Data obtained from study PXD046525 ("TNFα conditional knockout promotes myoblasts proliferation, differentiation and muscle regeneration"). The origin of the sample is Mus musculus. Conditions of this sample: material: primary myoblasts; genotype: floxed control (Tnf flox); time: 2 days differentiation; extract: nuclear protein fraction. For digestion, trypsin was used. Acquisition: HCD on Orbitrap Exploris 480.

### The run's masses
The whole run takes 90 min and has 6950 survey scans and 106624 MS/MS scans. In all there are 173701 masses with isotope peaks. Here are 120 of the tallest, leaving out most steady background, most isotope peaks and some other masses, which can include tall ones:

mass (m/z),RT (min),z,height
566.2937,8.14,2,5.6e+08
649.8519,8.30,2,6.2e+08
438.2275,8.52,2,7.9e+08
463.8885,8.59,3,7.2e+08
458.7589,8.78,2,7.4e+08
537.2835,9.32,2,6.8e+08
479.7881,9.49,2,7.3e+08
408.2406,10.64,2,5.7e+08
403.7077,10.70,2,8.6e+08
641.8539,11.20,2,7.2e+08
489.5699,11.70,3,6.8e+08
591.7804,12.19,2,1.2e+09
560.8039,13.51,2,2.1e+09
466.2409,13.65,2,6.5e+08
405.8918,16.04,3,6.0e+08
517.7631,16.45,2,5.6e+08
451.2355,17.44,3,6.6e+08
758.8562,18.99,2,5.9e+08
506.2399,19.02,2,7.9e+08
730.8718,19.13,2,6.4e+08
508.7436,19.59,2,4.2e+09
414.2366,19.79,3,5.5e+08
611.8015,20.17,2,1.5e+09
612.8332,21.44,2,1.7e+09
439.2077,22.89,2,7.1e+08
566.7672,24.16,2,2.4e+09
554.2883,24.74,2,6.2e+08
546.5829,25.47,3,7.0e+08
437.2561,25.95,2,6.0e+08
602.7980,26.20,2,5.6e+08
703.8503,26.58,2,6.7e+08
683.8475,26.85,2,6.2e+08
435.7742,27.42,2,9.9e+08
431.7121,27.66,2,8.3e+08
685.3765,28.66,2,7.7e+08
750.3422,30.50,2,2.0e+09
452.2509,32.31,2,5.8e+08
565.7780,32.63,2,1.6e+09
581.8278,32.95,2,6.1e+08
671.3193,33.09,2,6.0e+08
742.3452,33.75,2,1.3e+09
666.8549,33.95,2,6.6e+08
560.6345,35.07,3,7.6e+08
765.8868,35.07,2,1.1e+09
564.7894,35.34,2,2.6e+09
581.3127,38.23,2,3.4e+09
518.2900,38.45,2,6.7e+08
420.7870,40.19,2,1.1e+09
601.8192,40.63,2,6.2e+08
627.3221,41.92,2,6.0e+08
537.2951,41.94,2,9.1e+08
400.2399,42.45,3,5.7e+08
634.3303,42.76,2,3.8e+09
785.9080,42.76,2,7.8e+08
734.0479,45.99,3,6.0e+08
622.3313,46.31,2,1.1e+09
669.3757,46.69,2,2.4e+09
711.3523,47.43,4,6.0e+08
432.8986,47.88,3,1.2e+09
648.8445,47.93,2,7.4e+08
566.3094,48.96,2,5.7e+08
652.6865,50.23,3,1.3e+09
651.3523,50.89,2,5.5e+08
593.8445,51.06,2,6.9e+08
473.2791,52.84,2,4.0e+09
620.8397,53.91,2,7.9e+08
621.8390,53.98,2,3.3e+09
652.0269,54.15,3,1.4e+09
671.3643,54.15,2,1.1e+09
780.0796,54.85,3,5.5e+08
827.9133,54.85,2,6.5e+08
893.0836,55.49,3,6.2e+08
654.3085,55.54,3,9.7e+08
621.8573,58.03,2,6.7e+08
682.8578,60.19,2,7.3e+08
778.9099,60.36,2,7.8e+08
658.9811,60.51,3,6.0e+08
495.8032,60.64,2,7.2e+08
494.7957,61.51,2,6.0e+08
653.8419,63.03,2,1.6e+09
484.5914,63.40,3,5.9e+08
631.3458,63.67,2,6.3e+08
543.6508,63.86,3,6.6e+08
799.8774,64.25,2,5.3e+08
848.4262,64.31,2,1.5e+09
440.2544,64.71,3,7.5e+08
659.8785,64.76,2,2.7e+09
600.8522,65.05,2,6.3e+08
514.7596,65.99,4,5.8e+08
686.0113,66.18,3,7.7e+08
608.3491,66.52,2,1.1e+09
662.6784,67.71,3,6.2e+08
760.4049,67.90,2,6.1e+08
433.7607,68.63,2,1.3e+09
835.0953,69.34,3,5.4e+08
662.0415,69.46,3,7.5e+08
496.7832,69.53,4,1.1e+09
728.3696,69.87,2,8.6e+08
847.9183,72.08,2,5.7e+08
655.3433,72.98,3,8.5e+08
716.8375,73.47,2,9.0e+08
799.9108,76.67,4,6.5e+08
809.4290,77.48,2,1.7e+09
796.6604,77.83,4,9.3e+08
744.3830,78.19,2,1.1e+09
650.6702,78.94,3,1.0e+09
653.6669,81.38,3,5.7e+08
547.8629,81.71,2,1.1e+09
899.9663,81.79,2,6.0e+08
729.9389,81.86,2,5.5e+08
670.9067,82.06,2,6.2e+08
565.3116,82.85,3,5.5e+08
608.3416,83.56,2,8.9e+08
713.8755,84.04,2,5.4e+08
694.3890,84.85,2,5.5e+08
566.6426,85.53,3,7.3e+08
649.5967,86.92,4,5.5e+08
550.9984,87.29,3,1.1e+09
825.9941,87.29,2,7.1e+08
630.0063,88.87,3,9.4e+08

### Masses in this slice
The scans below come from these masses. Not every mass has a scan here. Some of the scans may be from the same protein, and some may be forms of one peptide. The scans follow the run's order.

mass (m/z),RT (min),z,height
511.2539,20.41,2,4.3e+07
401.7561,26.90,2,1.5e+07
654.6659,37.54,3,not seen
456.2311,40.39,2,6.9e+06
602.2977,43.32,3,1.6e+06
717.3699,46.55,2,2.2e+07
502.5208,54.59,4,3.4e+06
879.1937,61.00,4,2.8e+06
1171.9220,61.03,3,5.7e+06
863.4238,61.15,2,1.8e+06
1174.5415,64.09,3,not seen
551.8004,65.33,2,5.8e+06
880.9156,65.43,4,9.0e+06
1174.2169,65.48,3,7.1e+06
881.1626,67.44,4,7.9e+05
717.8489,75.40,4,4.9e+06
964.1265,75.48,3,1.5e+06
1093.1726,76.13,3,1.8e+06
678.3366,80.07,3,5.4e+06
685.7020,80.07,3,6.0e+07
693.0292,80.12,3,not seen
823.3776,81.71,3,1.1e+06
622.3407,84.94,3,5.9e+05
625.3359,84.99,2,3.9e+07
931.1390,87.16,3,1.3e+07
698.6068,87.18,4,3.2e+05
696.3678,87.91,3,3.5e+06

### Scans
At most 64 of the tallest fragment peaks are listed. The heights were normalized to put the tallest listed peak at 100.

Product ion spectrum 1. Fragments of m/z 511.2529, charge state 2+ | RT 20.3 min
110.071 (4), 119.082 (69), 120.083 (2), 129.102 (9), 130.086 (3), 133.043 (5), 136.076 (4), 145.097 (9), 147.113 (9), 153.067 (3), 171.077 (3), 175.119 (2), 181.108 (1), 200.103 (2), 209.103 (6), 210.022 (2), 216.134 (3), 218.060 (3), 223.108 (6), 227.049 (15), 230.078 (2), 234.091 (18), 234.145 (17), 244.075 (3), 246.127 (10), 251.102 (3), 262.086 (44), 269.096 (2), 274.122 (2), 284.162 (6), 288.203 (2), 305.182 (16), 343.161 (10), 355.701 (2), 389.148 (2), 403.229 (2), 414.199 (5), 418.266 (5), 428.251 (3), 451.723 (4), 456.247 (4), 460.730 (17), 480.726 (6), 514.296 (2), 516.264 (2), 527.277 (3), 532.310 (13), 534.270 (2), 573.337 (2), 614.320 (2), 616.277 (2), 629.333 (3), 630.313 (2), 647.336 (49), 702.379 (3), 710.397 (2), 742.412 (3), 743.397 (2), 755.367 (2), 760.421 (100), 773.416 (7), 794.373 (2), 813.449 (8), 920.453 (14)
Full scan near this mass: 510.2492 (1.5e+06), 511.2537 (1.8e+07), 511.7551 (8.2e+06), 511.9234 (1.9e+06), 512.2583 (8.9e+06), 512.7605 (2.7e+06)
What each peak is:
760.421 y7
647.336 y6
262.086 b2
234.091 a2
234.145 y2
460.730 y8++
305.182 y3
920.453 y8
532.310 y5
246.127 int C[Carbamidomethyl]L-CO
343.161 int LDN
129.102 y1-H2O
147.113 y1
418.266 y4
414.199 int DNLA
133.043 imm(C(cam))
451.723 y8-H2O++
456.247 int LDNL
244.075 b2-H2O
742.412 y7-H2O
130.086 y1-NH3
216.134 y2-H2O
743.397 y7-NH3
274.122 int C[Carbamidomethyl]L
514.296 y5-H2O
630.313 y6-NH3
230.078 int DN
389.148 int C[Carbamidomethyl]LD
Ranked matches:
1. TC[Carbamidomethyl]LDNLASK (prob. 99%)
Protein: Ras GTPase-activating-like protein IQGAP1 (Iqgap1, Q9JKF1)

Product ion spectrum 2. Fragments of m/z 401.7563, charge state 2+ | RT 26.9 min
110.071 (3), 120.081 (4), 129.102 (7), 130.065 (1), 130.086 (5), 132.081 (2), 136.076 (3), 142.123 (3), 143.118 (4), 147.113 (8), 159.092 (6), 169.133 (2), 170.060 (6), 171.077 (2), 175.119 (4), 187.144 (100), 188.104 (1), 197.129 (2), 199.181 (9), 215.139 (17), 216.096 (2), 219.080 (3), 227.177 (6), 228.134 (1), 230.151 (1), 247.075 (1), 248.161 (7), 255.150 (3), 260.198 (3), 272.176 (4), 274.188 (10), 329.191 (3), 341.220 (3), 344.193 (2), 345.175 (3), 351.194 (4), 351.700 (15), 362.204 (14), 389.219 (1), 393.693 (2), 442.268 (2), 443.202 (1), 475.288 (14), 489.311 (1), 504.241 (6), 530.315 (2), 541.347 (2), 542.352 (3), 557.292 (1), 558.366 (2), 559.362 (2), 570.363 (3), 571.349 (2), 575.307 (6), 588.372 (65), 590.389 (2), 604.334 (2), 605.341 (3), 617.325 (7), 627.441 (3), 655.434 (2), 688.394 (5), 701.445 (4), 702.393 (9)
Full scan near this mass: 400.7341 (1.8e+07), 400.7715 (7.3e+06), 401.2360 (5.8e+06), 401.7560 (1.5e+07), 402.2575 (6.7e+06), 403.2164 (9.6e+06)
What each peak is:
187.144 a2
588.372 y5
215.139 b2
362.204 y3
475.288 y4
199.181 int IL-CO
147.113 y1
129.102 y1-H2O
248.161 y2
227.177 int IL
130.086 y1-NH3
570.363 y5-H2O
341.220 int LLN
345.175 y3-NH3
216.096 int NT
442.268 int LLNT
571.349 y5-NH3
344.193 y3-H2O
197.129 b2-H2O
228.134 int LN
230.151 y2-H2O
188.104 int NT-CO
Ranked matches:
1. TILLNTK (prob. 99%)
Protein: Ras GTPase-activating-like protein IQGAP1 (Iqgap1, Q9JKF1)

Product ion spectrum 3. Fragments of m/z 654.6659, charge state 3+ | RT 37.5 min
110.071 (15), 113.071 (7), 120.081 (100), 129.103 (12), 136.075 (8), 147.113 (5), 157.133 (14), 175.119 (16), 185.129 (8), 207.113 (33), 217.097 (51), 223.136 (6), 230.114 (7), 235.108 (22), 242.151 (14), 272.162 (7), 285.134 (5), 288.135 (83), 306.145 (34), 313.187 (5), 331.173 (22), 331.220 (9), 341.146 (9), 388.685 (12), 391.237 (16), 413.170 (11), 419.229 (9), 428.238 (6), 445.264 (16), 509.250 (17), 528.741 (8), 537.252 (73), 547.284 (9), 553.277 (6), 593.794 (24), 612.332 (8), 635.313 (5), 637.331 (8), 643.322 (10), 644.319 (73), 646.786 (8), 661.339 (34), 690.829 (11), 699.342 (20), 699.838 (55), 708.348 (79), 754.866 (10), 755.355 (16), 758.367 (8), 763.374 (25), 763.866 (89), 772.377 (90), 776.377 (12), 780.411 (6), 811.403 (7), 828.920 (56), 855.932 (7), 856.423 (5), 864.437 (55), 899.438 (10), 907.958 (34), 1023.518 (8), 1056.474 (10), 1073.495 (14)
What each peak is:
120.081 imm(F)
772.377 y13++
763.866 y13-NH3++
288.135 b3-H2O
708.348 y12++
644.319 y11++
537.252 y9++
828.920 y14++
864.437 y15++
699.838 y12-NH3++
217.097 b2-H2O
306.145 b3
661.339 y5
907.958 y16++
207.113 a2
763.374 y13-H2O++
593.794 y10++
331.173 y5++
235.108 b2
699.342 y12-H2O++
445.264 y3
175.119 y1
391.237 a4
242.151 int LQ
1073.495 y9
157.133 int AL-CO
388.685 y6++
413.170 int PAEN[Deamidated]
1056.474 y9-NH3
643.322 y5-H2O
899.438 y16-NH3++
419.229 b4
547.284 b5
331.220 y2
528.741 y9-NH3++
185.129 int AL
272.162 int SAL
230.114 int QT
855.932 y15-NH3++
223.136 y3++
428.238 y3-NH3
313.187 int ALQ
635.313 y11-H2O++
Ranked matches:
1. FSALQQTLPAEN[Deamidated]TDNRR (prob. 90%)
Protein: Eukaryotic translation initiation factor 4 gamma 1 (Eif4g1, Q6NZJ6)

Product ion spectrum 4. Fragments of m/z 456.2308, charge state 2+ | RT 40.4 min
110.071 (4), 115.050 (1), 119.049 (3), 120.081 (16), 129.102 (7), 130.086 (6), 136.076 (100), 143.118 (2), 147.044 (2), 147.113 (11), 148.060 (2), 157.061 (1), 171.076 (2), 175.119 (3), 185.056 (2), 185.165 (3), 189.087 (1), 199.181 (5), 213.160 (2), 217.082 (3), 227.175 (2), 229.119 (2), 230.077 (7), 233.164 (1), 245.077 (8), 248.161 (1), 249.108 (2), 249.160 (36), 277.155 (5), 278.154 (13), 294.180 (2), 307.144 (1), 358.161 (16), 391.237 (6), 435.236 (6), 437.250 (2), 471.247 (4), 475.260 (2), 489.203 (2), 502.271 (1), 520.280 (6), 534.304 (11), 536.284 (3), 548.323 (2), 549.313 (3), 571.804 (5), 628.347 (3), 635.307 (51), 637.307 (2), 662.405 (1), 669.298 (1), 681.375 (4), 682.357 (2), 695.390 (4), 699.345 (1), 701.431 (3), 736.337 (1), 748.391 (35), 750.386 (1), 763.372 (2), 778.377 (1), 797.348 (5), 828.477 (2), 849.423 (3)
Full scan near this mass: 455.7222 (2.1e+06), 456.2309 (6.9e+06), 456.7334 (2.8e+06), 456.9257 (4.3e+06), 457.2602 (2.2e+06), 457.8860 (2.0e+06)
What each peak is:
136.076 imm(Y)
635.307 y5
249.160 a2
748.391 y6
358.161 int LDE
278.154 y2
147.113 y1
245.077 int DE
129.102 y1-H2O
520.280 y4
391.237 y3
130.086 y1-NH3
277.155 b2
471.247 int LDEL
217.082 int DE-CO
229.119 int LD
489.203 int DELM
502.271 y4-H2O
Ranked matches:
1. YLDELMK (prob. 99%)
Protein: Ras GTPase-activating-like protein IQGAP1 (Iqgap1, Q9JKF1)

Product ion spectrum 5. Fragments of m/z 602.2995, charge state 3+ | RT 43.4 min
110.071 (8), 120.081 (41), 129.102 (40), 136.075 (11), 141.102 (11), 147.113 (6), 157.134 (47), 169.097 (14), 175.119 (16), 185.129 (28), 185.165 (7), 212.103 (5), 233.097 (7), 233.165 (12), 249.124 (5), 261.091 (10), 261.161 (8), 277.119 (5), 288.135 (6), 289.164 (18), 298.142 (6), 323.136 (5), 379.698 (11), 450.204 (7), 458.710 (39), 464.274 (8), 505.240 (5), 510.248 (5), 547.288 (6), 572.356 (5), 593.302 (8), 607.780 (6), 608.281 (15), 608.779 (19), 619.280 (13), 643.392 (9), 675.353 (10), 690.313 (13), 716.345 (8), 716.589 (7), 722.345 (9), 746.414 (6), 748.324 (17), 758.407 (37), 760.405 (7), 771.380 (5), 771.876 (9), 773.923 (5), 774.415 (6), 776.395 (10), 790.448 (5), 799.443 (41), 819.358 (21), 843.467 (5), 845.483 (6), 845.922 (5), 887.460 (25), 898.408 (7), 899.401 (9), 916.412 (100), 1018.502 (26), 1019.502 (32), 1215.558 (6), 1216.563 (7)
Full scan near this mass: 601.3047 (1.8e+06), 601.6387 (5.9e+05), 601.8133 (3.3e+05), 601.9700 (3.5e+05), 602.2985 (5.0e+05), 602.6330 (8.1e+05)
Relative to scan 3, the neutral mass is about 157.10 Da lighter. The peaks in common include scan 3's b5 and y1. Moved by the same mass, divided by the ion's charge: scan 3's y9 to 916.412 (y8 here), y9++ to 458.710 (y8++ here).
What each peak is:
916.412 y8
120.081 imm(F)
458.710 y8++
819.358 y7
289.164 y2
748.324 y6
175.119 y1
619.280 y5
675.353 b6
776.395 b7
898.408 y8-H2O
298.142 int PAE
288.135 b3-H2O
547.288 b5
505.240 y4
Ranked matches:
1. FSALQQTLPAENTDNR (prob. 99%)
Protein: Eukaryotic translation initiation factor 4 gamma 1 (Eif4g1, Q6NZJ6)

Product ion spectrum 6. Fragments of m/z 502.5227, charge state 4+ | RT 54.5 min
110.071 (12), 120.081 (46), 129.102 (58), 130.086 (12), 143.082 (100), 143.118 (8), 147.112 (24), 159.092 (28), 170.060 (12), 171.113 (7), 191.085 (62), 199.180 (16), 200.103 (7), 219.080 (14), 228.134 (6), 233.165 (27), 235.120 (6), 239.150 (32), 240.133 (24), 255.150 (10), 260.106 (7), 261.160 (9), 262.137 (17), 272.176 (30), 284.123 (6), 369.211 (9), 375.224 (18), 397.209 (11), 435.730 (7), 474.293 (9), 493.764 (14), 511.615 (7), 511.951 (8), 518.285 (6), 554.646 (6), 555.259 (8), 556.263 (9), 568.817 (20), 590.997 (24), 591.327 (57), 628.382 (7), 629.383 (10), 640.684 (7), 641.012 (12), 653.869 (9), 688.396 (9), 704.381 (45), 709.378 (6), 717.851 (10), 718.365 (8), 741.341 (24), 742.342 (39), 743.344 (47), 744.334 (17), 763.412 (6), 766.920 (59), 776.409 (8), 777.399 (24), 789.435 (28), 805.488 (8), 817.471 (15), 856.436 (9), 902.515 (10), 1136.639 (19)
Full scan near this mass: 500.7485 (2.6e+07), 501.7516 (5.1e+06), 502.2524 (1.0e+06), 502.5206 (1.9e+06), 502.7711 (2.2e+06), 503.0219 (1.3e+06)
What each peak is:
191.085 a2
766.920 y14++
129.102 y1-H2O
789.435 y7
147.112 y1
568.817 y10++
1136.639 y10
375.224 y3
262.137 y2
219.080 b2
110.071 imm(H)
130.086 y1-NH3
397.209 int PEGL
717.851 b13++
902.515 y8
688.396 y6
653.869 y12++
474.293 y4
555.259 b5-NH3
511.951 y14+++ 13C
511.615 y14+++
640.684 y17+++
709.378 y13-H2O++
284.123 int PEG
Ranked matches:
1. SMQKPEGLPHITDVVLDK (prob. 99%)
Protein: Eukaryotic translation initiation factor 4 gamma 1 (Eif4g1, Q6NZJ6)

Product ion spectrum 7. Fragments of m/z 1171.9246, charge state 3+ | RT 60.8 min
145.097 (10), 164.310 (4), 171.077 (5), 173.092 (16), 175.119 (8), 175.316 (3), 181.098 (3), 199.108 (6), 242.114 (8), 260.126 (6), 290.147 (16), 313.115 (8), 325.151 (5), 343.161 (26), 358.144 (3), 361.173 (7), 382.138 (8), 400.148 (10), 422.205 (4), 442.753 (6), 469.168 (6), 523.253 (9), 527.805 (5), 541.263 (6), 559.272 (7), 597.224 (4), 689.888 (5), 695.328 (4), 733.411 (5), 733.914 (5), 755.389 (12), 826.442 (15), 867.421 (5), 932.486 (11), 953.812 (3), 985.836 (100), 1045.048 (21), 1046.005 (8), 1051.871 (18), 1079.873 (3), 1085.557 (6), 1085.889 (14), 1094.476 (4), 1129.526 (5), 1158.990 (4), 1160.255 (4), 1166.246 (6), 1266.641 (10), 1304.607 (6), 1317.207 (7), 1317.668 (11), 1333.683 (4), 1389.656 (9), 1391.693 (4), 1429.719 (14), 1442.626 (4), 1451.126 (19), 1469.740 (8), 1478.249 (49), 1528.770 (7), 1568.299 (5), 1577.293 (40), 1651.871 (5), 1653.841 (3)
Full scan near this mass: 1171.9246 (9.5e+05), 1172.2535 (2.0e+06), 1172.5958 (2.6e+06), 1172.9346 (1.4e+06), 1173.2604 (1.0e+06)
What each peak is:
1478.249 y28++
1577.293 y30++
343.161 b4-H2O
1045.048 y19++
173.092 b2
290.147 y2
826.442 y15++
1429.719 y27++
932.486 y17++
145.097 a2
1266.641 y24++
1469.740 y28-NH3++
175.119 y1
242.114 b3-H2O
361.173 b4
1528.770 y29++
559.272 b6
541.263 b6-H2O
442.753 y7++
1166.246 precursor-NH3+++
260.126 b3
199.108 int TP
1651.871 y15
689.888 y12++
733.914 y13++ 13C
733.411 y13++
1568.299 y30-H2O++
527.805 y9++
181.098 int TP-H2O
Ranked matches:
1. TASTPTPPQTGGSLEPQPN[Deamidated]GESPQVAVIIRPDDR (prob. 90%)
Protein: Eukaryotic translation initiation factor 4 gamma 1 (Eif4g1, Q6NZJ6)

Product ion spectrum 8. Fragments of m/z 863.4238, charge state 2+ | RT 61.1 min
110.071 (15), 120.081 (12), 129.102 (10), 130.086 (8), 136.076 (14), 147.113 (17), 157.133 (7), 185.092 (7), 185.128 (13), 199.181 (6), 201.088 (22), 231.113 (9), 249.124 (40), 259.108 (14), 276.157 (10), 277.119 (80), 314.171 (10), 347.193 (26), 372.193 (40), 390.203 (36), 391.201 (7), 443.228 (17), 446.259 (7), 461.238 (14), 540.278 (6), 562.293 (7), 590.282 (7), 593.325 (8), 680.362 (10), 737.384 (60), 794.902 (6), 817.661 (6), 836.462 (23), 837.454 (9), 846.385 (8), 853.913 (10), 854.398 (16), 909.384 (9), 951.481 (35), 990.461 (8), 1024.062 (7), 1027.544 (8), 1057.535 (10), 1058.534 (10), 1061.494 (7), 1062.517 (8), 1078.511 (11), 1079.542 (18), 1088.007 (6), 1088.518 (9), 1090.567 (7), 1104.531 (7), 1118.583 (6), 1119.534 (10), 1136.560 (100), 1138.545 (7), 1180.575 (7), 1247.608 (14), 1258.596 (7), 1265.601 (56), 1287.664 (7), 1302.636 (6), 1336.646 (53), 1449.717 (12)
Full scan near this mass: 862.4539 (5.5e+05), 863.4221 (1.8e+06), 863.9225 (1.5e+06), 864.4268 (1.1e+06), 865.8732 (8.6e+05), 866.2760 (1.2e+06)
What each peak is:
1136.560 y11
277.119 b2
737.384 y7
1265.601 y12
1336.646 y13
372.193 b3-H2O
249.124 a2
390.203 b3
951.481 y9
347.193 y3
201.088 int AE
1079.542 y10
443.228 b4-H2O
147.113 y1
259.108 b2-H2O
461.238 b4
185.128 int LA
120.081 imm(F)
1449.717 y14
129.102 y1-H2O
680.362 y6
1119.534 y11-NH3
314.171 int LAE
276.157 y2
593.325 y5
1062.517 y10-NH3
130.086 y1-NH3
590.282 b5
157.133 int LA-CO
446.259 y4
391.201 int VGSF
540.278 y10++
Ranked matches:
1. EFLAEGQDVGSFVAEK (prob. 99%)
Protein: Eukaryotic translation initiation factor 4 gamma 1 (Eif4g1, Q6NZJ6)

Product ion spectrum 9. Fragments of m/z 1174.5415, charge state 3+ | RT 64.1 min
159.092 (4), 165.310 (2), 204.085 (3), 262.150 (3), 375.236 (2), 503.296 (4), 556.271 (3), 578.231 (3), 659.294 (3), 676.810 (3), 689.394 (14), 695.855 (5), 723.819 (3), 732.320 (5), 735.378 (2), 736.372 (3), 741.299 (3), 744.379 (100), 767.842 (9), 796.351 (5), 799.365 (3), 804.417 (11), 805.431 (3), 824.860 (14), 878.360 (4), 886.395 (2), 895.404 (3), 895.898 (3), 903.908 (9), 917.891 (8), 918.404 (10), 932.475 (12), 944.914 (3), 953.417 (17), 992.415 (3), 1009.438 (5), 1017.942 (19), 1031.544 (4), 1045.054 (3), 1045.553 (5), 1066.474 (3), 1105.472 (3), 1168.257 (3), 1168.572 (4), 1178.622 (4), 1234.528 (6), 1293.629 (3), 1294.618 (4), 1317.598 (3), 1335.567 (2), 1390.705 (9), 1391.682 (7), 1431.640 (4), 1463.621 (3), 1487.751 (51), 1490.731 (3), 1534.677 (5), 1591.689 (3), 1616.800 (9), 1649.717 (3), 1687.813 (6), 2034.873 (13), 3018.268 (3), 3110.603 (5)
What each peak is:
744.379 y13++
1487.751 y13
1017.942 b18++
953.417 b17++
689.394 y6
824.860 b15++
2034.873 b18
932.475 y8
804.417 y7
1616.800 y14
1390.705 y12
767.842 b13++
917.891 b16++
1687.813 y15
1234.528 b10
732.320 b12++
796.351 b14++
695.855 y12++
1009.438 b18-NH3++
1534.677 b13
1178.622 y10
1031.544 y9
878.360 b7
503.296 y4
159.092 imm(W)
1463.621 b12
578.231 b5
1293.629 y11
944.914 b17-NH3++
1105.472 b9
659.294 b11-H2O++
1591.689 b14
1066.474 b19++
992.415 b8
262.150 y2
723.819 b12-NH3++
741.299 b6
375.236 y3
735.378 y13-H2O++
1335.567 b11
Ranked matches:
1. GGYHYYHNLETQAGGWAEPPDFVQN[Deamidated]SVQLSR (prob. 99%)
Protein: Ras GTPase-activating-like protein IQGAP1 (Iqgap1, Q9JKF1)

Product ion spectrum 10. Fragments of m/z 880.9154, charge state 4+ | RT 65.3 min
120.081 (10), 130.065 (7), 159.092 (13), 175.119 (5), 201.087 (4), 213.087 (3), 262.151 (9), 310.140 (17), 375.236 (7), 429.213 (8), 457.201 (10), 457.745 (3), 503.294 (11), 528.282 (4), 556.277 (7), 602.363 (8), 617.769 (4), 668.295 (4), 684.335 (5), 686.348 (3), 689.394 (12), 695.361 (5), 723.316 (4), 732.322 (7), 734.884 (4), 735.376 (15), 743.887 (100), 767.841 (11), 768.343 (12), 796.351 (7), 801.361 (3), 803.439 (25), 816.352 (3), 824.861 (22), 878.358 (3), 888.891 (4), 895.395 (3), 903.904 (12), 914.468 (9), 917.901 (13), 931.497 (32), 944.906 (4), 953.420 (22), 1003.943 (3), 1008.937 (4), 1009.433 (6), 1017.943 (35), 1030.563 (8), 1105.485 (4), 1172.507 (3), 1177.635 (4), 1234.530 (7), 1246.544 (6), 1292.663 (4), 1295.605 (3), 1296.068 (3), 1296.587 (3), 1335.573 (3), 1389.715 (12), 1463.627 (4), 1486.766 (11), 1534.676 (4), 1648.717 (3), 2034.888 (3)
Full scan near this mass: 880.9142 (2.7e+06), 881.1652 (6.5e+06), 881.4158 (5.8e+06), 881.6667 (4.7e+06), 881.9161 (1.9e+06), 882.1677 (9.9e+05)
Relative to scan 9, this peptide measures about 0.97 Da lighter. Shared peaks include scan 9's b16++, b17++, b18, b18++, y2, y3, y4 and y6. Moved by the same mass: that scan's y7 to 803.439, y8 to 931.497, y9 to 1030.563, y10 to 1177.635, y11 to 1292.663.
What each peak is:
743.887 y13++
1017.943 b18++
931.497 y8
803.439 y7
824.861 b15++
953.420 b17++
310.140 int PPD
735.376 y13-NH3++
917.901 b16++
159.092 imm(W)
1389.715 y12
689.394 y6
768.343 b13++ 13C
503.294 y4
1486.766 y13
767.841 b13++
120.081 imm(F)
914.468 y8-NH3
262.151 y2
1030.563 y9
429.213 int VQNS
602.363 y5
732.322 b12++
796.351 b14++
556.277 int PPDFV
375.236 y3
1234.530 b10
1009.433 b18-NH3++
684.335 int PPDFVQ
175.119 y1
695.361 y12++
1177.635 y10
1105.485 b9
201.087 int AE
723.316 b12-H2O++
1463.627 b12
944.906 b17-NH3++
1292.663 y11
1008.937 b18-H2O++
734.884 y13-H2O++
1534.676 b13
617.769 b10++
668.295 b11++
213.087 int PD
816.352 b15-NH3++
1172.507 b21++
2034.888 b18
878.358 b7
1335.573 b11
1648.717 b15
Ranked matches:
1. GGYHYYHNLETQAGGWAEPPDFVQNSVQLSR (prob. 99%)
Protein: Ras GTPase-activating-like protein IQGAP1 (Iqgap1, Q9JKF1)

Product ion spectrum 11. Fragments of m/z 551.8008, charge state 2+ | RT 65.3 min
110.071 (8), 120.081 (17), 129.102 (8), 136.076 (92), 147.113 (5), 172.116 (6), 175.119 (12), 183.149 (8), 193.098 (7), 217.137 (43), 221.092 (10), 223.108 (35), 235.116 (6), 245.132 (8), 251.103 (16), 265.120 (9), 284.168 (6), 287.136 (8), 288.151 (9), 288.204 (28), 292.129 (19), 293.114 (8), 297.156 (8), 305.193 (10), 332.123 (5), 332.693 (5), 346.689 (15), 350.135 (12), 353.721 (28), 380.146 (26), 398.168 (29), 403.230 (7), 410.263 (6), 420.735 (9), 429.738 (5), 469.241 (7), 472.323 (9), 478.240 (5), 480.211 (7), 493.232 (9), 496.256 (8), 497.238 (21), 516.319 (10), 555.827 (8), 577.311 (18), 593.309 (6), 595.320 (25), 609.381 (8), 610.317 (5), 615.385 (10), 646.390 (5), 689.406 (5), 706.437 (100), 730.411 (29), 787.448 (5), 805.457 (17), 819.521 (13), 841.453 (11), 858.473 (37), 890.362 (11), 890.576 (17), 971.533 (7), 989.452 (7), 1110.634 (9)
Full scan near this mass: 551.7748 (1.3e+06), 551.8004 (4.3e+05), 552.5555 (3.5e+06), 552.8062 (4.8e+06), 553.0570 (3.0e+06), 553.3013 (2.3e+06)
What each peak is:
217.137 a2
858.473 y7
730.411 y6
288.204 y2
175.119 y1
841.453 y7-NH3
516.319 y4
615.385 y5
420.735 y7-H2O++
245.132 b2
403.230 y3
429.738 y7++
Ranked matches:
1. MLQDVLDLR (prob. 98%)
Protein: Eukaryotic translation initiation factor 4 gamma 1 (Eif4g1, Q6NZJ6) (or a close relative)

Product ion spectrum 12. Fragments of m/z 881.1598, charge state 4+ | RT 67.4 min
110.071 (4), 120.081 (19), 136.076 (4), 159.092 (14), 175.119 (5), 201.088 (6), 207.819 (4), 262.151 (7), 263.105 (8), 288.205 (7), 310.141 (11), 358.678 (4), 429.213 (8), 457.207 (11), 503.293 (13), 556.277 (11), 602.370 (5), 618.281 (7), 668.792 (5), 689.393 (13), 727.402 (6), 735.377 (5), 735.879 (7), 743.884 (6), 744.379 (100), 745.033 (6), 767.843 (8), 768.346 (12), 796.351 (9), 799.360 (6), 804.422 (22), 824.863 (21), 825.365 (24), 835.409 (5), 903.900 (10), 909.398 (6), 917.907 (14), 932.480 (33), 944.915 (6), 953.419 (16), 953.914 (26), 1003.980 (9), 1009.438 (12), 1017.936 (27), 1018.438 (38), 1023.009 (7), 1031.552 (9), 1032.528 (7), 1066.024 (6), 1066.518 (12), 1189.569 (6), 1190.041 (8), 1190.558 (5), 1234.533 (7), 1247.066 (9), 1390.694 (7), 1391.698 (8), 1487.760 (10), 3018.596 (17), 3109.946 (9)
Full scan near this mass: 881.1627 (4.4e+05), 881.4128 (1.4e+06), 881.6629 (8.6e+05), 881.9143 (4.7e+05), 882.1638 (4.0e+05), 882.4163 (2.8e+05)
The same neutral mass as scan 9, at another charge, but 3 min later. Recurring here: scan 9's y4, y6, y7, y8, y9, y12, y13 and y13++.
What each peak is:
744.379 y13++
1018.438 b18++ 13C
932.480 y8
1017.936 b18++
953.914 b17++ 13C
825.365 b15++ 13C
804.422 y7
824.863 b15++
120.081 imm(F)
953.419 b17++
159.092 imm(W)
917.907 b16++
503.293 y4
689.393 y6
1009.438 b18-NH3++
768.346 b13++ 13C
310.141 int PPD
457.207 int PPDF
556.277 int PPDFV
1487.760 y13
796.351 b14++
1031.552 y9
263.105 int DF
1391.698 y12 13C
767.843 b13++
1390.694 y12
262.151 y2
735.879 y13-H2O++ 13C
1234.533 b10
909.398 b16-NH3++
944.915 b17-NH3++
201.088 int AE
175.119 y1
735.377 y13-H2O++
835.409 y15-H2O++
602.370 y5
136.076 imm(Y)
110.071 imm(H)
Ranked matches:
1. GGYHYYHNLETQAGGWAEPPDFVQN[Deamidated]SVQLSR (prob. 99%)
Protein: Ras GTPase-activating-like protein IQGAP1 (Iqgap1, Q9JKF1)

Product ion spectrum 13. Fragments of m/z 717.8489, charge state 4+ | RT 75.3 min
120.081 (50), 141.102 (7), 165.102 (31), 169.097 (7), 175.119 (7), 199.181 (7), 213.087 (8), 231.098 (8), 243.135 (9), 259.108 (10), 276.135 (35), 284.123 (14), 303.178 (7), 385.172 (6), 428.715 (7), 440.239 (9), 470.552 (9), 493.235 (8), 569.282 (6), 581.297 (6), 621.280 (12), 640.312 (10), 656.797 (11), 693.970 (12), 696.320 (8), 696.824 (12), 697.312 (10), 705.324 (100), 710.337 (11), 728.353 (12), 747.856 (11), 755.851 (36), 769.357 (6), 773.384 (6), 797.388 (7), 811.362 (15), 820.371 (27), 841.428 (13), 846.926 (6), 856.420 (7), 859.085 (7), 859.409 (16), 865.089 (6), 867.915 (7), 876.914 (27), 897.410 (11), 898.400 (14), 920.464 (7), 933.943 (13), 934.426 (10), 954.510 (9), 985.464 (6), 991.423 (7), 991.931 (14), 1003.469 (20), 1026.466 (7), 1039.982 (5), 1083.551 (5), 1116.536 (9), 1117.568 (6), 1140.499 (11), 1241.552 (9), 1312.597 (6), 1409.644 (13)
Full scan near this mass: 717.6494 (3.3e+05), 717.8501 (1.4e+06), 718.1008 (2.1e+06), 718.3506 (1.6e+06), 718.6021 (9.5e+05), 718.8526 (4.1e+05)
What each peak is:
705.324 y12++
120.081 imm(F)
755.851 y13++
276.135 b2
876.914 y15++
820.371 y14++
1003.469 b9
811.362 y14-H2O++
284.123 int PGE
1409.644 y12
621.280 y10++
696.824 y12-H2O++ 13C
656.797 y11++
897.410 y7
1140.499 y9
259.108 b2-NH3
640.312 y5
440.239 y3
1241.552 y10
243.135 int EI
470.552 y12+++
213.087 int ET-H2O
231.098 int ET
696.320 y12-H2O++
175.119 y1
141.102 int PA-CO
169.097 int PA
856.420 b8-H2O
867.915 y15-H2O++
1026.466 y8
303.178 y2
769.357 y6
985.464 b9-H2O
865.089 y23+++
1312.597 y11
773.384 b7
569.282 y4
385.172 int PGET
1039.982 y18-NH3++
Ranked matches:
1. FQPGETLTEILETPATNEQEAEHQR (prob. 99%)
Protein: Ras GTPase-activating-like protein IQGAP1 (Iqgap1, Q9JKF1)

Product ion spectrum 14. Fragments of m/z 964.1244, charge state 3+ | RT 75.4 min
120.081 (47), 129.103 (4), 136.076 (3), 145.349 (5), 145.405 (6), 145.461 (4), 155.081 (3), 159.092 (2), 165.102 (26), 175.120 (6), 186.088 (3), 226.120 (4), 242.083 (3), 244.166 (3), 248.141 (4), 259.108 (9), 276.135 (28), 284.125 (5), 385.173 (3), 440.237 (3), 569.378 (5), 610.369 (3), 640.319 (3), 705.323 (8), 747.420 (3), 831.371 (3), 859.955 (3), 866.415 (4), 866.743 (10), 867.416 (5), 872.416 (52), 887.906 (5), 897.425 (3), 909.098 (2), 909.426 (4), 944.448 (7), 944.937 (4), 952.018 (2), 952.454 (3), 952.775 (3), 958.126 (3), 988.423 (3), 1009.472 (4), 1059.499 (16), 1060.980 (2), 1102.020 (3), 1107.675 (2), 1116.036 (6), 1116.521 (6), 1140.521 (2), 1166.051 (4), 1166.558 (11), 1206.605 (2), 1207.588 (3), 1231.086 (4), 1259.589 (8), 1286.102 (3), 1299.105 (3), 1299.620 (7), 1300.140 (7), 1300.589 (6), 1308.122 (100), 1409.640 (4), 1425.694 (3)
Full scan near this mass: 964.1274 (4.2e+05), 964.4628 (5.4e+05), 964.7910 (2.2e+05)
Against scan 13, this peptide measures about 21.98 Da heavier. Shared peaks include that scan's b2, y1, y3, y5, y7, y9, y12 and y12++. Shifted by that mass, divided by the ion's charge: that scan's y14++ to 831.371, y15++ to 887.906, y23+++ to 872.416.
What each peak is:
1308.122 y23++
872.416 y23+++
120.081 imm(F)
276.135 b2
1059.499 y18++
1166.558 y20++
259.108 b2-NH3
705.323 y12++
1259.589 y22++
1299.620 y23-NH3++
944.448 y16++
1116.036 y19++
175.120 y1
284.125 int PGE
887.906 y15++
1409.640 y12
248.141 a2
1231.086 y21++
226.120 int QP
440.237 y3
1299.105 y23-H2O++
640.319 y5
155.081 int PG
831.371 y14++
1286.102 b23-NH3++
897.425 y7
385.173 int PGET
958.126 precursor-H2O+++
1140.521 y9
Ranked matches:
1. FQPGETLTEILETPATNEQEAEHQR plus a sodium ion in place of a proton (+21.982 Da), site not determined (prob. 90%)
Protein: Ras GTPase-activating-like protein IQGAP1 (Iqgap1, Q9JKF1)

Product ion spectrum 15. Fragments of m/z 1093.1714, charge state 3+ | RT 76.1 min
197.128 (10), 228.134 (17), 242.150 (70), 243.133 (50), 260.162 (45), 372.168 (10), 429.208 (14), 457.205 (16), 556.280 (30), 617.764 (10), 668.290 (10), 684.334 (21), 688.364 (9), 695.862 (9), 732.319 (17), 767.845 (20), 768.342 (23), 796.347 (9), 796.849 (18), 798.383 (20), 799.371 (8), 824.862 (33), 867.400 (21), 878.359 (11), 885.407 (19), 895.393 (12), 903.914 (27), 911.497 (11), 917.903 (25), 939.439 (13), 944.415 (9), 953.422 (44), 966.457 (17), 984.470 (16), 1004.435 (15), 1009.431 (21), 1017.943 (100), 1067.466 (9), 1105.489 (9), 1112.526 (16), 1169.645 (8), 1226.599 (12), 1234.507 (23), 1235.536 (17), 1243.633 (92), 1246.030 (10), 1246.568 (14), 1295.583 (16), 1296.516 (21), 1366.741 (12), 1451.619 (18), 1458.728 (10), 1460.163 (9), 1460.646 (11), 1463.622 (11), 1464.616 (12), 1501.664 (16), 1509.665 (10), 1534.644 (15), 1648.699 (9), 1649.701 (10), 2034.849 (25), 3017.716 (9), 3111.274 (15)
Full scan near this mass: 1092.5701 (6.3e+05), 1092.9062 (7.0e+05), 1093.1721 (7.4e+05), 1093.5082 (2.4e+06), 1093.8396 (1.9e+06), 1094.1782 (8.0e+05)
Compared with scan 10, this peptide measures about 243.14 Da lighter. The peaks in common include scan 10's b13++, b14++, b15, b15++, b16++, b17++, b18 and b18++. Moved by the same mass: that scan's y4 to 260.162 (y2 here), y8 to 688.364 (y6 here), y13 to 1243.633 (y11 here).
What each peak is:
1017.943 b18++
1243.633 y11
242.150 y2-H2O
243.133 y2-NH3
260.162 y2
953.422 b17++
824.862 b15++
556.280 int PPDFV
2034.849 b18
917.903 b16++
1234.507 b10
768.342 b13++ 13C
684.334 int PPDFVQ
1009.431 b18-NH3++
767.845 b13++
1451.619 b26-NH3++
732.319 b12++
228.134 int NL
1295.583 b23++
457.205 int PPDF
1534.644 b13
429.208 int VQNS
1464.616 b12 13C
1226.599 y11-NH3
878.359 b7
1463.622 b12
668.290 b11++
1246.030 b22++
617.764 b10++
1649.701 b15 13C
1509.665 b27++
372.168 int AGGW
796.347 b14++
688.364 y6
1105.489 b9
1460.163 b26++
1648.699 b15
944.415 b17-H2O++
Ranked matches:
1. GGYHYYHNLETQAGGWAEPPDFVQNSVQL (prob. 99%)
Protein: Ras GTPase-activating-like protein IQGAP1 (Iqgap1, Q9JKF1)

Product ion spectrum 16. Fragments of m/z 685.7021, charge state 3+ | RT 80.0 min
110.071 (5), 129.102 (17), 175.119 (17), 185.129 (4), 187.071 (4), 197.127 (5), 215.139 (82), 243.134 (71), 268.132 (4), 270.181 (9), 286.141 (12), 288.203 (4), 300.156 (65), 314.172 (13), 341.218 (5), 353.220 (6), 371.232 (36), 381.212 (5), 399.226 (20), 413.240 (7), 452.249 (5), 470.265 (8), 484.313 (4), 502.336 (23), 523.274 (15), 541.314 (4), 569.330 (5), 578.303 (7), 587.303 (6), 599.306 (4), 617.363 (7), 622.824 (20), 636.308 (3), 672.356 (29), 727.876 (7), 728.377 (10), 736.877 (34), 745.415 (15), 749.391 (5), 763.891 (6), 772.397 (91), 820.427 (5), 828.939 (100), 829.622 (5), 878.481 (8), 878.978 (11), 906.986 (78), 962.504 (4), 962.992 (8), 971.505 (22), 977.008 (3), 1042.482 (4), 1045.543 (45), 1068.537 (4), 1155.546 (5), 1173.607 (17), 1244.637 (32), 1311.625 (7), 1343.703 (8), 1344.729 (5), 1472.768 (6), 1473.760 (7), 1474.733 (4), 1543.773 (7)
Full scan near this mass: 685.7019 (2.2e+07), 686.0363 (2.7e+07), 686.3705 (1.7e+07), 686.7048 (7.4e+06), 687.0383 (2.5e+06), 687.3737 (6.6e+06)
What each peak is:
828.939 y14++
772.397 y13++
215.139 a2
906.986 y16++
243.134 b2
300.156 b3
1045.543 y8
371.232 a4
736.877 y12++
1244.637 y10
672.356 y11++
502.336 y4
971.505 y17++
622.824 y10++
399.226 b4
1173.607 y9
175.119 y1
523.274 y8++
745.415 y6
314.172 int LAE
286.141 int EGV
878.978 y15++ 13C
728.377 y12-H2O++ 13C
270.181 int GVL
962.992 y17-NH3++
1343.703 y11
878.481 y15++
578.303 y9-H2O++
413.240 int VLAE
727.876 y12-H2O++
1543.773 y13
617.363 y5
587.303 y9++
763.891 y13-NH3++
381.212 b4-H2O
820.427 y14-NH3++
110.071 imm(H)
341.218 int GVLA
185.129 int LA
288.203 y2
962.504 y17-H2O++
187.071 int EG
Ranked matches:
1. LEGVLAEVAQHYQDTLIR (prob. 99%)
Protein: Ras GTPase-activating-like protein IQGAP1 (Iqgap1, Q9JKF1)

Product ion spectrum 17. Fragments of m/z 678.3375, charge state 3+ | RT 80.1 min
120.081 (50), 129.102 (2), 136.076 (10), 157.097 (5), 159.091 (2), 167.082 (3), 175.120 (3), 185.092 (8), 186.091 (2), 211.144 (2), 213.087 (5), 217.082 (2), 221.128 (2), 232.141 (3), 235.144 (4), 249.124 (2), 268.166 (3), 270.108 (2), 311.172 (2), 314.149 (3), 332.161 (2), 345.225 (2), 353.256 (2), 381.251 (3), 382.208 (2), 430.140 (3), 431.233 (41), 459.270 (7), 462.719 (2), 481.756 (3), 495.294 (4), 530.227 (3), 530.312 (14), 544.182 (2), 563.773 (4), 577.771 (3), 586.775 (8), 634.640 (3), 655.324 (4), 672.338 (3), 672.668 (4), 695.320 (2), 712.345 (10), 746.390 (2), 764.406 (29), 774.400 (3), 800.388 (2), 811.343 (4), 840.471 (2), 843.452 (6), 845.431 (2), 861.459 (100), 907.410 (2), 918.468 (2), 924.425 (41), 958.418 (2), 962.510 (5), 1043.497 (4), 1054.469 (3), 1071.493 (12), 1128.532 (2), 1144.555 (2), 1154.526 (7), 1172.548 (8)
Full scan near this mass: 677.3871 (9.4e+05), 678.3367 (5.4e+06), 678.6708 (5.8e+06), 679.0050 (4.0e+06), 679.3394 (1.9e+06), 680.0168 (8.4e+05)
What each peak is:
861.459 y8
120.081 imm(F)
431.233 y8++
924.425 b9
764.406 y7
1071.493 b10
712.345 b7
185.092 int PS
1172.548 b11
459.270 y4
1154.526 b11-H2O
843.452 y8-H2O
157.097 int PS-CO
213.087 int PD
962.510 y9
672.668 precursor-H2O+++ 13C
495.294 b5
1043.497 a10
655.324 b6
481.756 y9++
314.149 int PSF-H2O
232.141 y2
268.166 b3
167.082 int PS-H2O
1054.469 b10-NH3
381.251 b4
672.338 precursor-H2O+++
430.140 int C[Carbamidomethyl]GPD
175.120 y1
353.256 a4
332.161 int PSF
345.225 y3
211.144 b2
695.320 b7-NH3
382.208 int PGIN
270.108 int GPD
249.124 int FT
1144.555 a11
221.128 int FT-CO
746.390 y7-H2O
Ranked matches:
1. LPGINC[Carbamidomethyl]GPDFTPSFANLGR (prob. 98%)
Protein: Eukaryotic translation initiation factor 4 gamma 1 (Eif4g1, Q6NZJ6)

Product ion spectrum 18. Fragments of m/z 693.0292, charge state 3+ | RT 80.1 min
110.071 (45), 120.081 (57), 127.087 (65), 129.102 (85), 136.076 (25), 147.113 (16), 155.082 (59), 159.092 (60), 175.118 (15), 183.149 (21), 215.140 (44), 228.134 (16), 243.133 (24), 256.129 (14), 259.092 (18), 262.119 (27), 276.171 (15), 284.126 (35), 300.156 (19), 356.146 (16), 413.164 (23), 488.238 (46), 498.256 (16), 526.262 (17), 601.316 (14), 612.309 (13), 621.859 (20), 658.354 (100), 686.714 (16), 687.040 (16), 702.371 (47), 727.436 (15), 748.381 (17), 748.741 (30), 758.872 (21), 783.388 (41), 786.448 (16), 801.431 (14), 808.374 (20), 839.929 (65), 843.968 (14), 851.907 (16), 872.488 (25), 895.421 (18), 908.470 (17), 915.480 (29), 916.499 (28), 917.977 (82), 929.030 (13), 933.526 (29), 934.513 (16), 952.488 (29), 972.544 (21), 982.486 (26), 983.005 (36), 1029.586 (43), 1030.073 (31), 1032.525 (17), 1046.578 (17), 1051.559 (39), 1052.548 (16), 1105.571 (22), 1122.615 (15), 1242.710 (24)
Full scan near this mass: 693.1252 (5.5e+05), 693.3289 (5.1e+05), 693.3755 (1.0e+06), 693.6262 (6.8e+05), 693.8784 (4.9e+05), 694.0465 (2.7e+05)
What each peak is:
917.977 y16++
839.929 y14++
110.071 imm(H)
215.140 a2
783.388 y13++
982.486 y17++
136.076 imm(Y)
243.133 b2
300.156 b3
1032.525 b10
908.470 y7
175.118 y1
Ranked matches:
1. LEGVLAEVAQHYQDTLIR with a sodium ion in place of a proton (+21.982 Da); the site is not settled (prob. 40%)
2. none of these (prob. 60%)
Protein: Ras GTPase-activating-like protein IQGAP1 (Iqgap1, Q9JKF1), if the peptide is right

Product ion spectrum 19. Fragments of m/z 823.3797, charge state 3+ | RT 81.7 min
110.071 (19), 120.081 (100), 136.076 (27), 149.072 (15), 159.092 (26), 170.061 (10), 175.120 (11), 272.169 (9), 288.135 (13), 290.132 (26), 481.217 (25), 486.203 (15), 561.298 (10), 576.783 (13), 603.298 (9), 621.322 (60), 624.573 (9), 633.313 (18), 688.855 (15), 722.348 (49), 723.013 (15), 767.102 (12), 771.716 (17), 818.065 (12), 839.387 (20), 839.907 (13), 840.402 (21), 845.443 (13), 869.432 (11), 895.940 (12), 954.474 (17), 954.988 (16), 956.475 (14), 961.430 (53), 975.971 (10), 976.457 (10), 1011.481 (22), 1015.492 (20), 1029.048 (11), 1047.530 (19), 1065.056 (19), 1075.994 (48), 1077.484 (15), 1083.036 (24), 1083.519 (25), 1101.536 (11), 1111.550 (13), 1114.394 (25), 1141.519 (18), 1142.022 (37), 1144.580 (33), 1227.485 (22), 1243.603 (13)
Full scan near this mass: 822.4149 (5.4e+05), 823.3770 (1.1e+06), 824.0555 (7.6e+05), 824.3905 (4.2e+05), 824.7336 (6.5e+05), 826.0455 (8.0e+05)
What each peak is:
621.322 y11++
1075.994 y19++
1142.022 y20++ 13C
1144.580 y10
290.132 a2
159.092 imm(W)
1114.394 b9
1227.485 b10
1011.481 y18++
839.387 y15++
1047.530 y9
1141.519 y20++
845.443 y7
895.940 y16++
175.120 y1
975.971 y17++
603.298 y5
Ranked matches:
1. WMEAC[Carbamidomethyl]LGEDLPPTTELEEGLR, carrying a sodium ion in place of a proton (+21.982 Da) at an undetermined site (prob. 90%)
Protein: Ras GTPase-activating-like protein IQGAP1 (Iqgap1, Q9JKF1)

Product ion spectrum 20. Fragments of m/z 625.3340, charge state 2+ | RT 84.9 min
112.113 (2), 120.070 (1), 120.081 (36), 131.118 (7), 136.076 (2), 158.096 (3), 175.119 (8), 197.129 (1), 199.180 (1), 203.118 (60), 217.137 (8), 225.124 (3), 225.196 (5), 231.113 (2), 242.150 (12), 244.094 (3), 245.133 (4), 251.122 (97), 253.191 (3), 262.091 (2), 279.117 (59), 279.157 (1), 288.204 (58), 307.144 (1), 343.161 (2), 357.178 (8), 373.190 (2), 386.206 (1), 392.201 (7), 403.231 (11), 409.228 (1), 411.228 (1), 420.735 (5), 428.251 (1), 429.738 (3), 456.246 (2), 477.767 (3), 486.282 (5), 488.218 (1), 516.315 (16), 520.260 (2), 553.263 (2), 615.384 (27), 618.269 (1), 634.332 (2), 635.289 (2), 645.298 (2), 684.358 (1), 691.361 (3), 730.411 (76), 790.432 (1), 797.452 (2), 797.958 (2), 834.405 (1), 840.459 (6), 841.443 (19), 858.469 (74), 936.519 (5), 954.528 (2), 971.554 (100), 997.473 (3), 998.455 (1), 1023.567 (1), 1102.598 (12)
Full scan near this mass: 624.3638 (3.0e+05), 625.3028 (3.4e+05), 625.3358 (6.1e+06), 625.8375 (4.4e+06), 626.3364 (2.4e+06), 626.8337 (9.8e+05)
What each peak is:
971.554 y8
251.122 a2
730.411 y6
858.469 y7
279.117 b2
288.204 y2
120.081 imm(F)
615.384 y5
841.443 y7-NH3
516.315 y4
242.150 int LQ
1102.598 y9
403.231 y3
357.178 int LQD
175.119 y1
217.137 int ML-CO
392.201 b3
840.459 y7-H2O
486.282 y8++
420.735 y7-H2O++
245.133 int ML
477.767 y8-NH3++
429.738 y7++
244.094 int QD
954.528 y8-NH3
373.190 int MLQ
635.289 b5
456.246 int LQDV
343.161 int QDV
520.260 b4
386.206 y3-NH3
488.218 int MLQD
Ranked matches:
1. FMLQDVIDLR (prob. 50%)
2. FMLQDVLDLR (prob. 50%)
I/L variants: identical fragment masses.
Protein: Eukaryotic translation initiation factor 4 gamma 1 (Eif4g1, Q6NZJ6) (or a close relative)

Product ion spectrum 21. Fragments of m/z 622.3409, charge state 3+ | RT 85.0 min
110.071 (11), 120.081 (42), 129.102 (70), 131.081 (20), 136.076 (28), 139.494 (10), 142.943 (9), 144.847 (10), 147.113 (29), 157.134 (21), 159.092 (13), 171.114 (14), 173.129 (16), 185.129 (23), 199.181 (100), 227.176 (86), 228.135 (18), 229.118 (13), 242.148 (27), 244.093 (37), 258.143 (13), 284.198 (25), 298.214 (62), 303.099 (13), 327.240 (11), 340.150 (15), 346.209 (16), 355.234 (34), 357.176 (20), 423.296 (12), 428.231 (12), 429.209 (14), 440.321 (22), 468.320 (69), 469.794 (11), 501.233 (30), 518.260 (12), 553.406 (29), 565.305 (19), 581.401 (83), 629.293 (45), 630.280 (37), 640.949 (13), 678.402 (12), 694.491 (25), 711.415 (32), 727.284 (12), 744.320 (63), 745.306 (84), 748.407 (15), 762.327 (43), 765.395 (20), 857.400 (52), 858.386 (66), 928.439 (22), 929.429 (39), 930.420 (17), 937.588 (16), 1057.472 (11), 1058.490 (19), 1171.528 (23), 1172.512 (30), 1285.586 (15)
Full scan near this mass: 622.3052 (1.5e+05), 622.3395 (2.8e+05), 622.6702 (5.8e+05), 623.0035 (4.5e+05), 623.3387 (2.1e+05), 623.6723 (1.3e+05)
What each peak is:
199.181 a2
227.176 b2
581.401 b6
129.102 y1-H2O
468.320 b5
744.320 y7
298.214 b3
857.400 y8
629.293 y6
244.093 int NE
355.234 int LAIG
501.233 y5-NH3
553.406 a6
147.113 y1
284.198 int IGL
694.491 b7
1171.528 y11
185.129 int LA
928.439 y9
157.134 int LA-CO
357.176 int INE
228.135 int IN
346.209 y3
937.588 b9
340.150 int LDE[Dehydrated]
171.114 int IG
429.209 y8++
229.118 int LD
258.143 y2-NH3
727.284 y7-NH3
518.260 y5
1057.472 y10
Ranked matches:
1. ILAIGLINEALDE[Dehydrated]GDAQK (prob. 75%)
2. ILAIGLINEALD[Dehydrated]EGDAQK (prob. 10%)
3. none of these (prob. 15%)
Too few site-determining ions to place the modification firmly.
Protein: Ras GTPase-activating-like protein IQGAP1 (Iqgap1, Q9JKF1)

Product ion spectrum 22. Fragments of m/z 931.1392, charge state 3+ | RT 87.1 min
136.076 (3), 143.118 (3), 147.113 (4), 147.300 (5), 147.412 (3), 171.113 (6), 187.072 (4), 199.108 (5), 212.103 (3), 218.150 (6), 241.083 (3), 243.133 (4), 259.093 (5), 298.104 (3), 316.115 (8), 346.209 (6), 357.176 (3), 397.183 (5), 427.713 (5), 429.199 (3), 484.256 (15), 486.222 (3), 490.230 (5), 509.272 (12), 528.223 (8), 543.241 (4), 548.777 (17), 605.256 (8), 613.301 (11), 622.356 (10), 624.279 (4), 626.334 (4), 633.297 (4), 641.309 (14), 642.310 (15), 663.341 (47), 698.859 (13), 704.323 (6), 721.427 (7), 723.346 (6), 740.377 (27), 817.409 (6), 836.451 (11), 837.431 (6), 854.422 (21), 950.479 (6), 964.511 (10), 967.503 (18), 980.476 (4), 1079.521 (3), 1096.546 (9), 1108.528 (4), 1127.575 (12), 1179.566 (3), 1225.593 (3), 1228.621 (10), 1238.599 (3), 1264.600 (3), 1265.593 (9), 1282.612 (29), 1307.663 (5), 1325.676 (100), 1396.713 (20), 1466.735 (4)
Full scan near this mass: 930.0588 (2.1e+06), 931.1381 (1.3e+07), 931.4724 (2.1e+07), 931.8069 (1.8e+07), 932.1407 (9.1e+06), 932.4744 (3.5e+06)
What each peak is:
1325.676 y11
663.341 y11++
1282.612 b12
740.377 b7
854.422 b8
1396.713 y12
967.503 b9
641.309 b6
698.859 y12++
1127.575 y9
509.272 y4
836.451 y7
622.356 y5
1228.621 y10
964.511 y8
1096.546 b10
1265.593 b12-NH3
316.115 int EEG
605.256 int PTYQD
528.223 b5
721.427 y6
171.113 int GL
950.479 b9-NH3
704.323 int PTYQDV
723.346 b7-NH3
218.150 y2
346.209 y3
199.108 int PT
259.093 int EE
397.183 b4
1307.663 y11-H2O
490.230 int PTYQ
1466.735 b14
243.133 int LE
147.113 y1
626.334 int PNAMLV
624.279 b6-NH3
187.072 int EG
1264.600 b12-H2O
1079.521 b10-NH3
143.118 int GL-CO
212.103 b2
1225.593 b11
136.076 imm(Y)
429.199 int LEEG
357.176 int NLE
486.222 int NLEE
241.083 int EE-H2O
298.104 int EEG-H2O
Ranked matches:
1. NPNAMLVNLEEGLAPTYQDVLYQAK (prob. 95%)
Protein: Ras GTPase-activating-like protein IQGAP1 (Iqgap1, Q9JKF1)

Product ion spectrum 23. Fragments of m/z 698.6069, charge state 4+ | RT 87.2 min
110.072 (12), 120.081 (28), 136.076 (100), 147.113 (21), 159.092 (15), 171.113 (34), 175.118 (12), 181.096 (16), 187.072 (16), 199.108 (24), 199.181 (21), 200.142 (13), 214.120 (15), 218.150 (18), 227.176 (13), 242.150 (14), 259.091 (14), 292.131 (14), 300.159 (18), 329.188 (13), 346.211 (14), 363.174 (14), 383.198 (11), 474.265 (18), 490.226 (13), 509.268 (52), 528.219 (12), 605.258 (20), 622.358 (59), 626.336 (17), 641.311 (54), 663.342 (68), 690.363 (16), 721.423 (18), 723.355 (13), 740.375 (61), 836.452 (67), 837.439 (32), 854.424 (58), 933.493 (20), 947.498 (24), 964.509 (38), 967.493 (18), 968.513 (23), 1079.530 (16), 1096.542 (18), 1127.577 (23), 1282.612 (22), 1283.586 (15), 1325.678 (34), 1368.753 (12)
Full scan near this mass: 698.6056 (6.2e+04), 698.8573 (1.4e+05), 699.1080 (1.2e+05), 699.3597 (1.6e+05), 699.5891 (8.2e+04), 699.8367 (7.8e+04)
Same neutral mass as scan 22, at another charge and at about the same time. Recurring here: scan 22's y4, y5, y6, y7, y8, y9, y11 and y11++.
What each peak is:
136.076 imm(Y)
663.342 y11++
836.452 y7
740.375 b7
622.358 y5
854.424 b8
641.311 b6
509.268 y4
964.509 y8
1325.678 y11
171.113 int GL
947.498 y8-NH3
199.108 int PT
1127.577 y9
1282.612 b12
147.113 y1
605.258 int PTYQD
218.150 y2
721.423 y6
1096.542 b10
967.493 b9
626.336 int PNAMLV
187.072 int EG
181.096 int PT-H2O
1079.530 b10-NH3
214.120 int VN
292.131 int YQ
346.211 y3
242.150 int GLA
259.091 int EE
329.188 y3-NH3
723.355 b7-NH3
528.219 b5
Ranked matches:
1. NPNAMLVNLEEGLAPTYQDVLYQAK (prob. 98%)
Protein: Ras GTPase-activating-like protein IQGAP1 (Iqgap1, Q9JKF1)

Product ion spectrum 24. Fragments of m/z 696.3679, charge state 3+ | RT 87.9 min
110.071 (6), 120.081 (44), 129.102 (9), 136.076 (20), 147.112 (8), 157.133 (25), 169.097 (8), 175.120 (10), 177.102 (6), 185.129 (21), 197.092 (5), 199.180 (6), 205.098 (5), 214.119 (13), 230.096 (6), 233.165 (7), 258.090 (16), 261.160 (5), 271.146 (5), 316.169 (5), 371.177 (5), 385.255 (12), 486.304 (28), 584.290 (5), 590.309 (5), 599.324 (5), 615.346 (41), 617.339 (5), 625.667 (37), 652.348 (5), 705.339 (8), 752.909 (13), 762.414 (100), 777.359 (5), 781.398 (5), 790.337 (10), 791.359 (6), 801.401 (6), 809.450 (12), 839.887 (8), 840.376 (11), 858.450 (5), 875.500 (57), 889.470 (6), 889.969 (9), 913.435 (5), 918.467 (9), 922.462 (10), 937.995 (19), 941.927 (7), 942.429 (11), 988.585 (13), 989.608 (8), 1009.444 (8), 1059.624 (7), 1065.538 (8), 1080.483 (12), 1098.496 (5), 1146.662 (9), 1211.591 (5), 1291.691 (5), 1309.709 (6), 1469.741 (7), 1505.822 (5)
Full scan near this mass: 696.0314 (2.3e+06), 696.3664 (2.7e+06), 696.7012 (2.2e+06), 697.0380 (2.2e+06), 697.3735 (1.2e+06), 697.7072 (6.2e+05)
What each peak is:
762.414 y6
875.500 y7
120.081 imm(F)
615.346 y5
486.304 y4
157.133 a2
185.129 b2
136.076 imm(Y)
988.585 y8
1080.483 b10-H2O
385.255 y3
175.120 y1
1146.662 y10
1009.444 b9-H2O
1059.624 y9
1469.741 y12
233.165 int IF-CO
1309.709 y11
617.339 b6
1291.691 y11-H2O
777.359 b7
261.160 int IF
599.324 b6-H2O
1211.591 b11
1098.496 b10
316.169 b3
Ranked matches:
1. ALMTTVC[Carbamidomethyl]YSAIIFETPLR picked at isotope +1 (prob. 99%)
Protein: Eukaryotic translation initiation factor 4 gamma 1 (Eif4g1, Q6NZJ6)

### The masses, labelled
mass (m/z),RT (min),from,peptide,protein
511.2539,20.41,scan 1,TC[Carbamidomethyl]LDNLASK,Iqgap1
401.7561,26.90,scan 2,TILLNTK,Iqgap1
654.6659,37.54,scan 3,FSALQQTLPAEN[Deamidated]TDNRR,Eif4g1
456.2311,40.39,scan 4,YLDELMK,Iqgap1
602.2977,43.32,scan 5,FSALQQTLPAENTDNR,Eif4g1
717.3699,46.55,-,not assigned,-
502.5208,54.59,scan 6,SMQKPEGLPHITDVVLDK,Eif4g1
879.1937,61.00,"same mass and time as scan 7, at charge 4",TASTPTPPQTGGSLEPQPN[Deamidated]GESPQVAVIIRPDDR,Eif4g1
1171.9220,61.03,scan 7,TASTPTPPQTGGSLEPQPN[Deamidated]GESPQVAVIIRPDDR,Eif4g1
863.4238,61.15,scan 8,EFLAEGQDVGSFVAEK,Eif4g1
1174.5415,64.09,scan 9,GGYHYYHNLETQAGGWAEPPDFVQN[Deamidated]SVQLSR,Iqgap1
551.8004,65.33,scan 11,MLQDVLDLR,Eif4g1 (or a close relative)
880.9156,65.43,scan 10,GGYHYYHNLETQAGGWAEPPDFVQNSVQLSR,Iqgap1
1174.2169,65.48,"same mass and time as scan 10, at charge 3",GGYHYYHNLETQAGGWAEPPDFVQNSVQLSR,Iqgap1
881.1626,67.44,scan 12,GGYHYYHNLETQAGGWAEPPDFVQN[Deamidated]SVQLSR,Iqgap1
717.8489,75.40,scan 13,FQPGETLTEILETPATNEQEAEHQR,Iqgap1
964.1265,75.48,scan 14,FQPGETLTEILETPATNEQEAEHQR with a sodium ion in place of a proton (+21.982 Da) (unlocalised),Iqgap1
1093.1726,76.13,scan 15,GGYHYYHNLETQAGGWAEPPDFVQNSVQL,Iqgap1
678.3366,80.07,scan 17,LPGINC[Carbamidomethyl]GPDFTPSFANLGR,Eif4g1
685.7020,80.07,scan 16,LEGVLAEVAQHYQDTLIR,Iqgap1
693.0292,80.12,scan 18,LEGVLAEVAQHYQDTLIR with a sodium ion in place of a proton (+21.982 Da); the site is not settled (only a guess),"Iqgap1, if the peptide is right"
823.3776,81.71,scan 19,WMEAC[Carbamidomethyl]LGEDLPPTTELEEGLR with a sodium ion in place of a proton (+21.982 Da); the site is not settled,Iqgap1
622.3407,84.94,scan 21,ILAIGLINEALDE[Dehydrated]GDAQK (site uncertain),Iqgap1
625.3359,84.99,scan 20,FMLQDVIDLR (I or L uncertain),Eif4g1 (or a close relative)
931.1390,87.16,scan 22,NPNAMLVNLEEGLAPTYQDVLYQAK,Iqgap1
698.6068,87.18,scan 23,NPNAMLVNLEEGLAPTYQDVLYQAK,Iqgap1
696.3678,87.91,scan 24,ALMTTVC[Carbamidomethyl]YSAIIFETPLR picked at isotope +1,Eif4g1

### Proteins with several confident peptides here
- Scans 1, 2, 4, 9, 10, 12, 13, 14, 15, 16, 19, 21, 22 and 23: 10 peptides of Ras GTPase-activating-like protein IQGAP1 (Iqgap1, Q9JKF1). These scans cover residues 53-73, 242-266, 497-503, 539-556, 568-585, 692-722, 1383-1389, 1398-1422 and 1533-1541 of its 1657 residues. Scan 18 may belong here too.
- Scans 3, 5, 6, 7, 8, 11, 17, 20 and 24: 9 peptides of Eukaryotic translation initiation factor 4 gamma 1 (Eif4g1, Q6NZJ6). These scans cover residues 209-242, 630-647, 661-679, 981-990, 1125-1141, 1405-1420 and 1481-1498 of its 1600 residues. 2 of the peptides could also come from a close relative.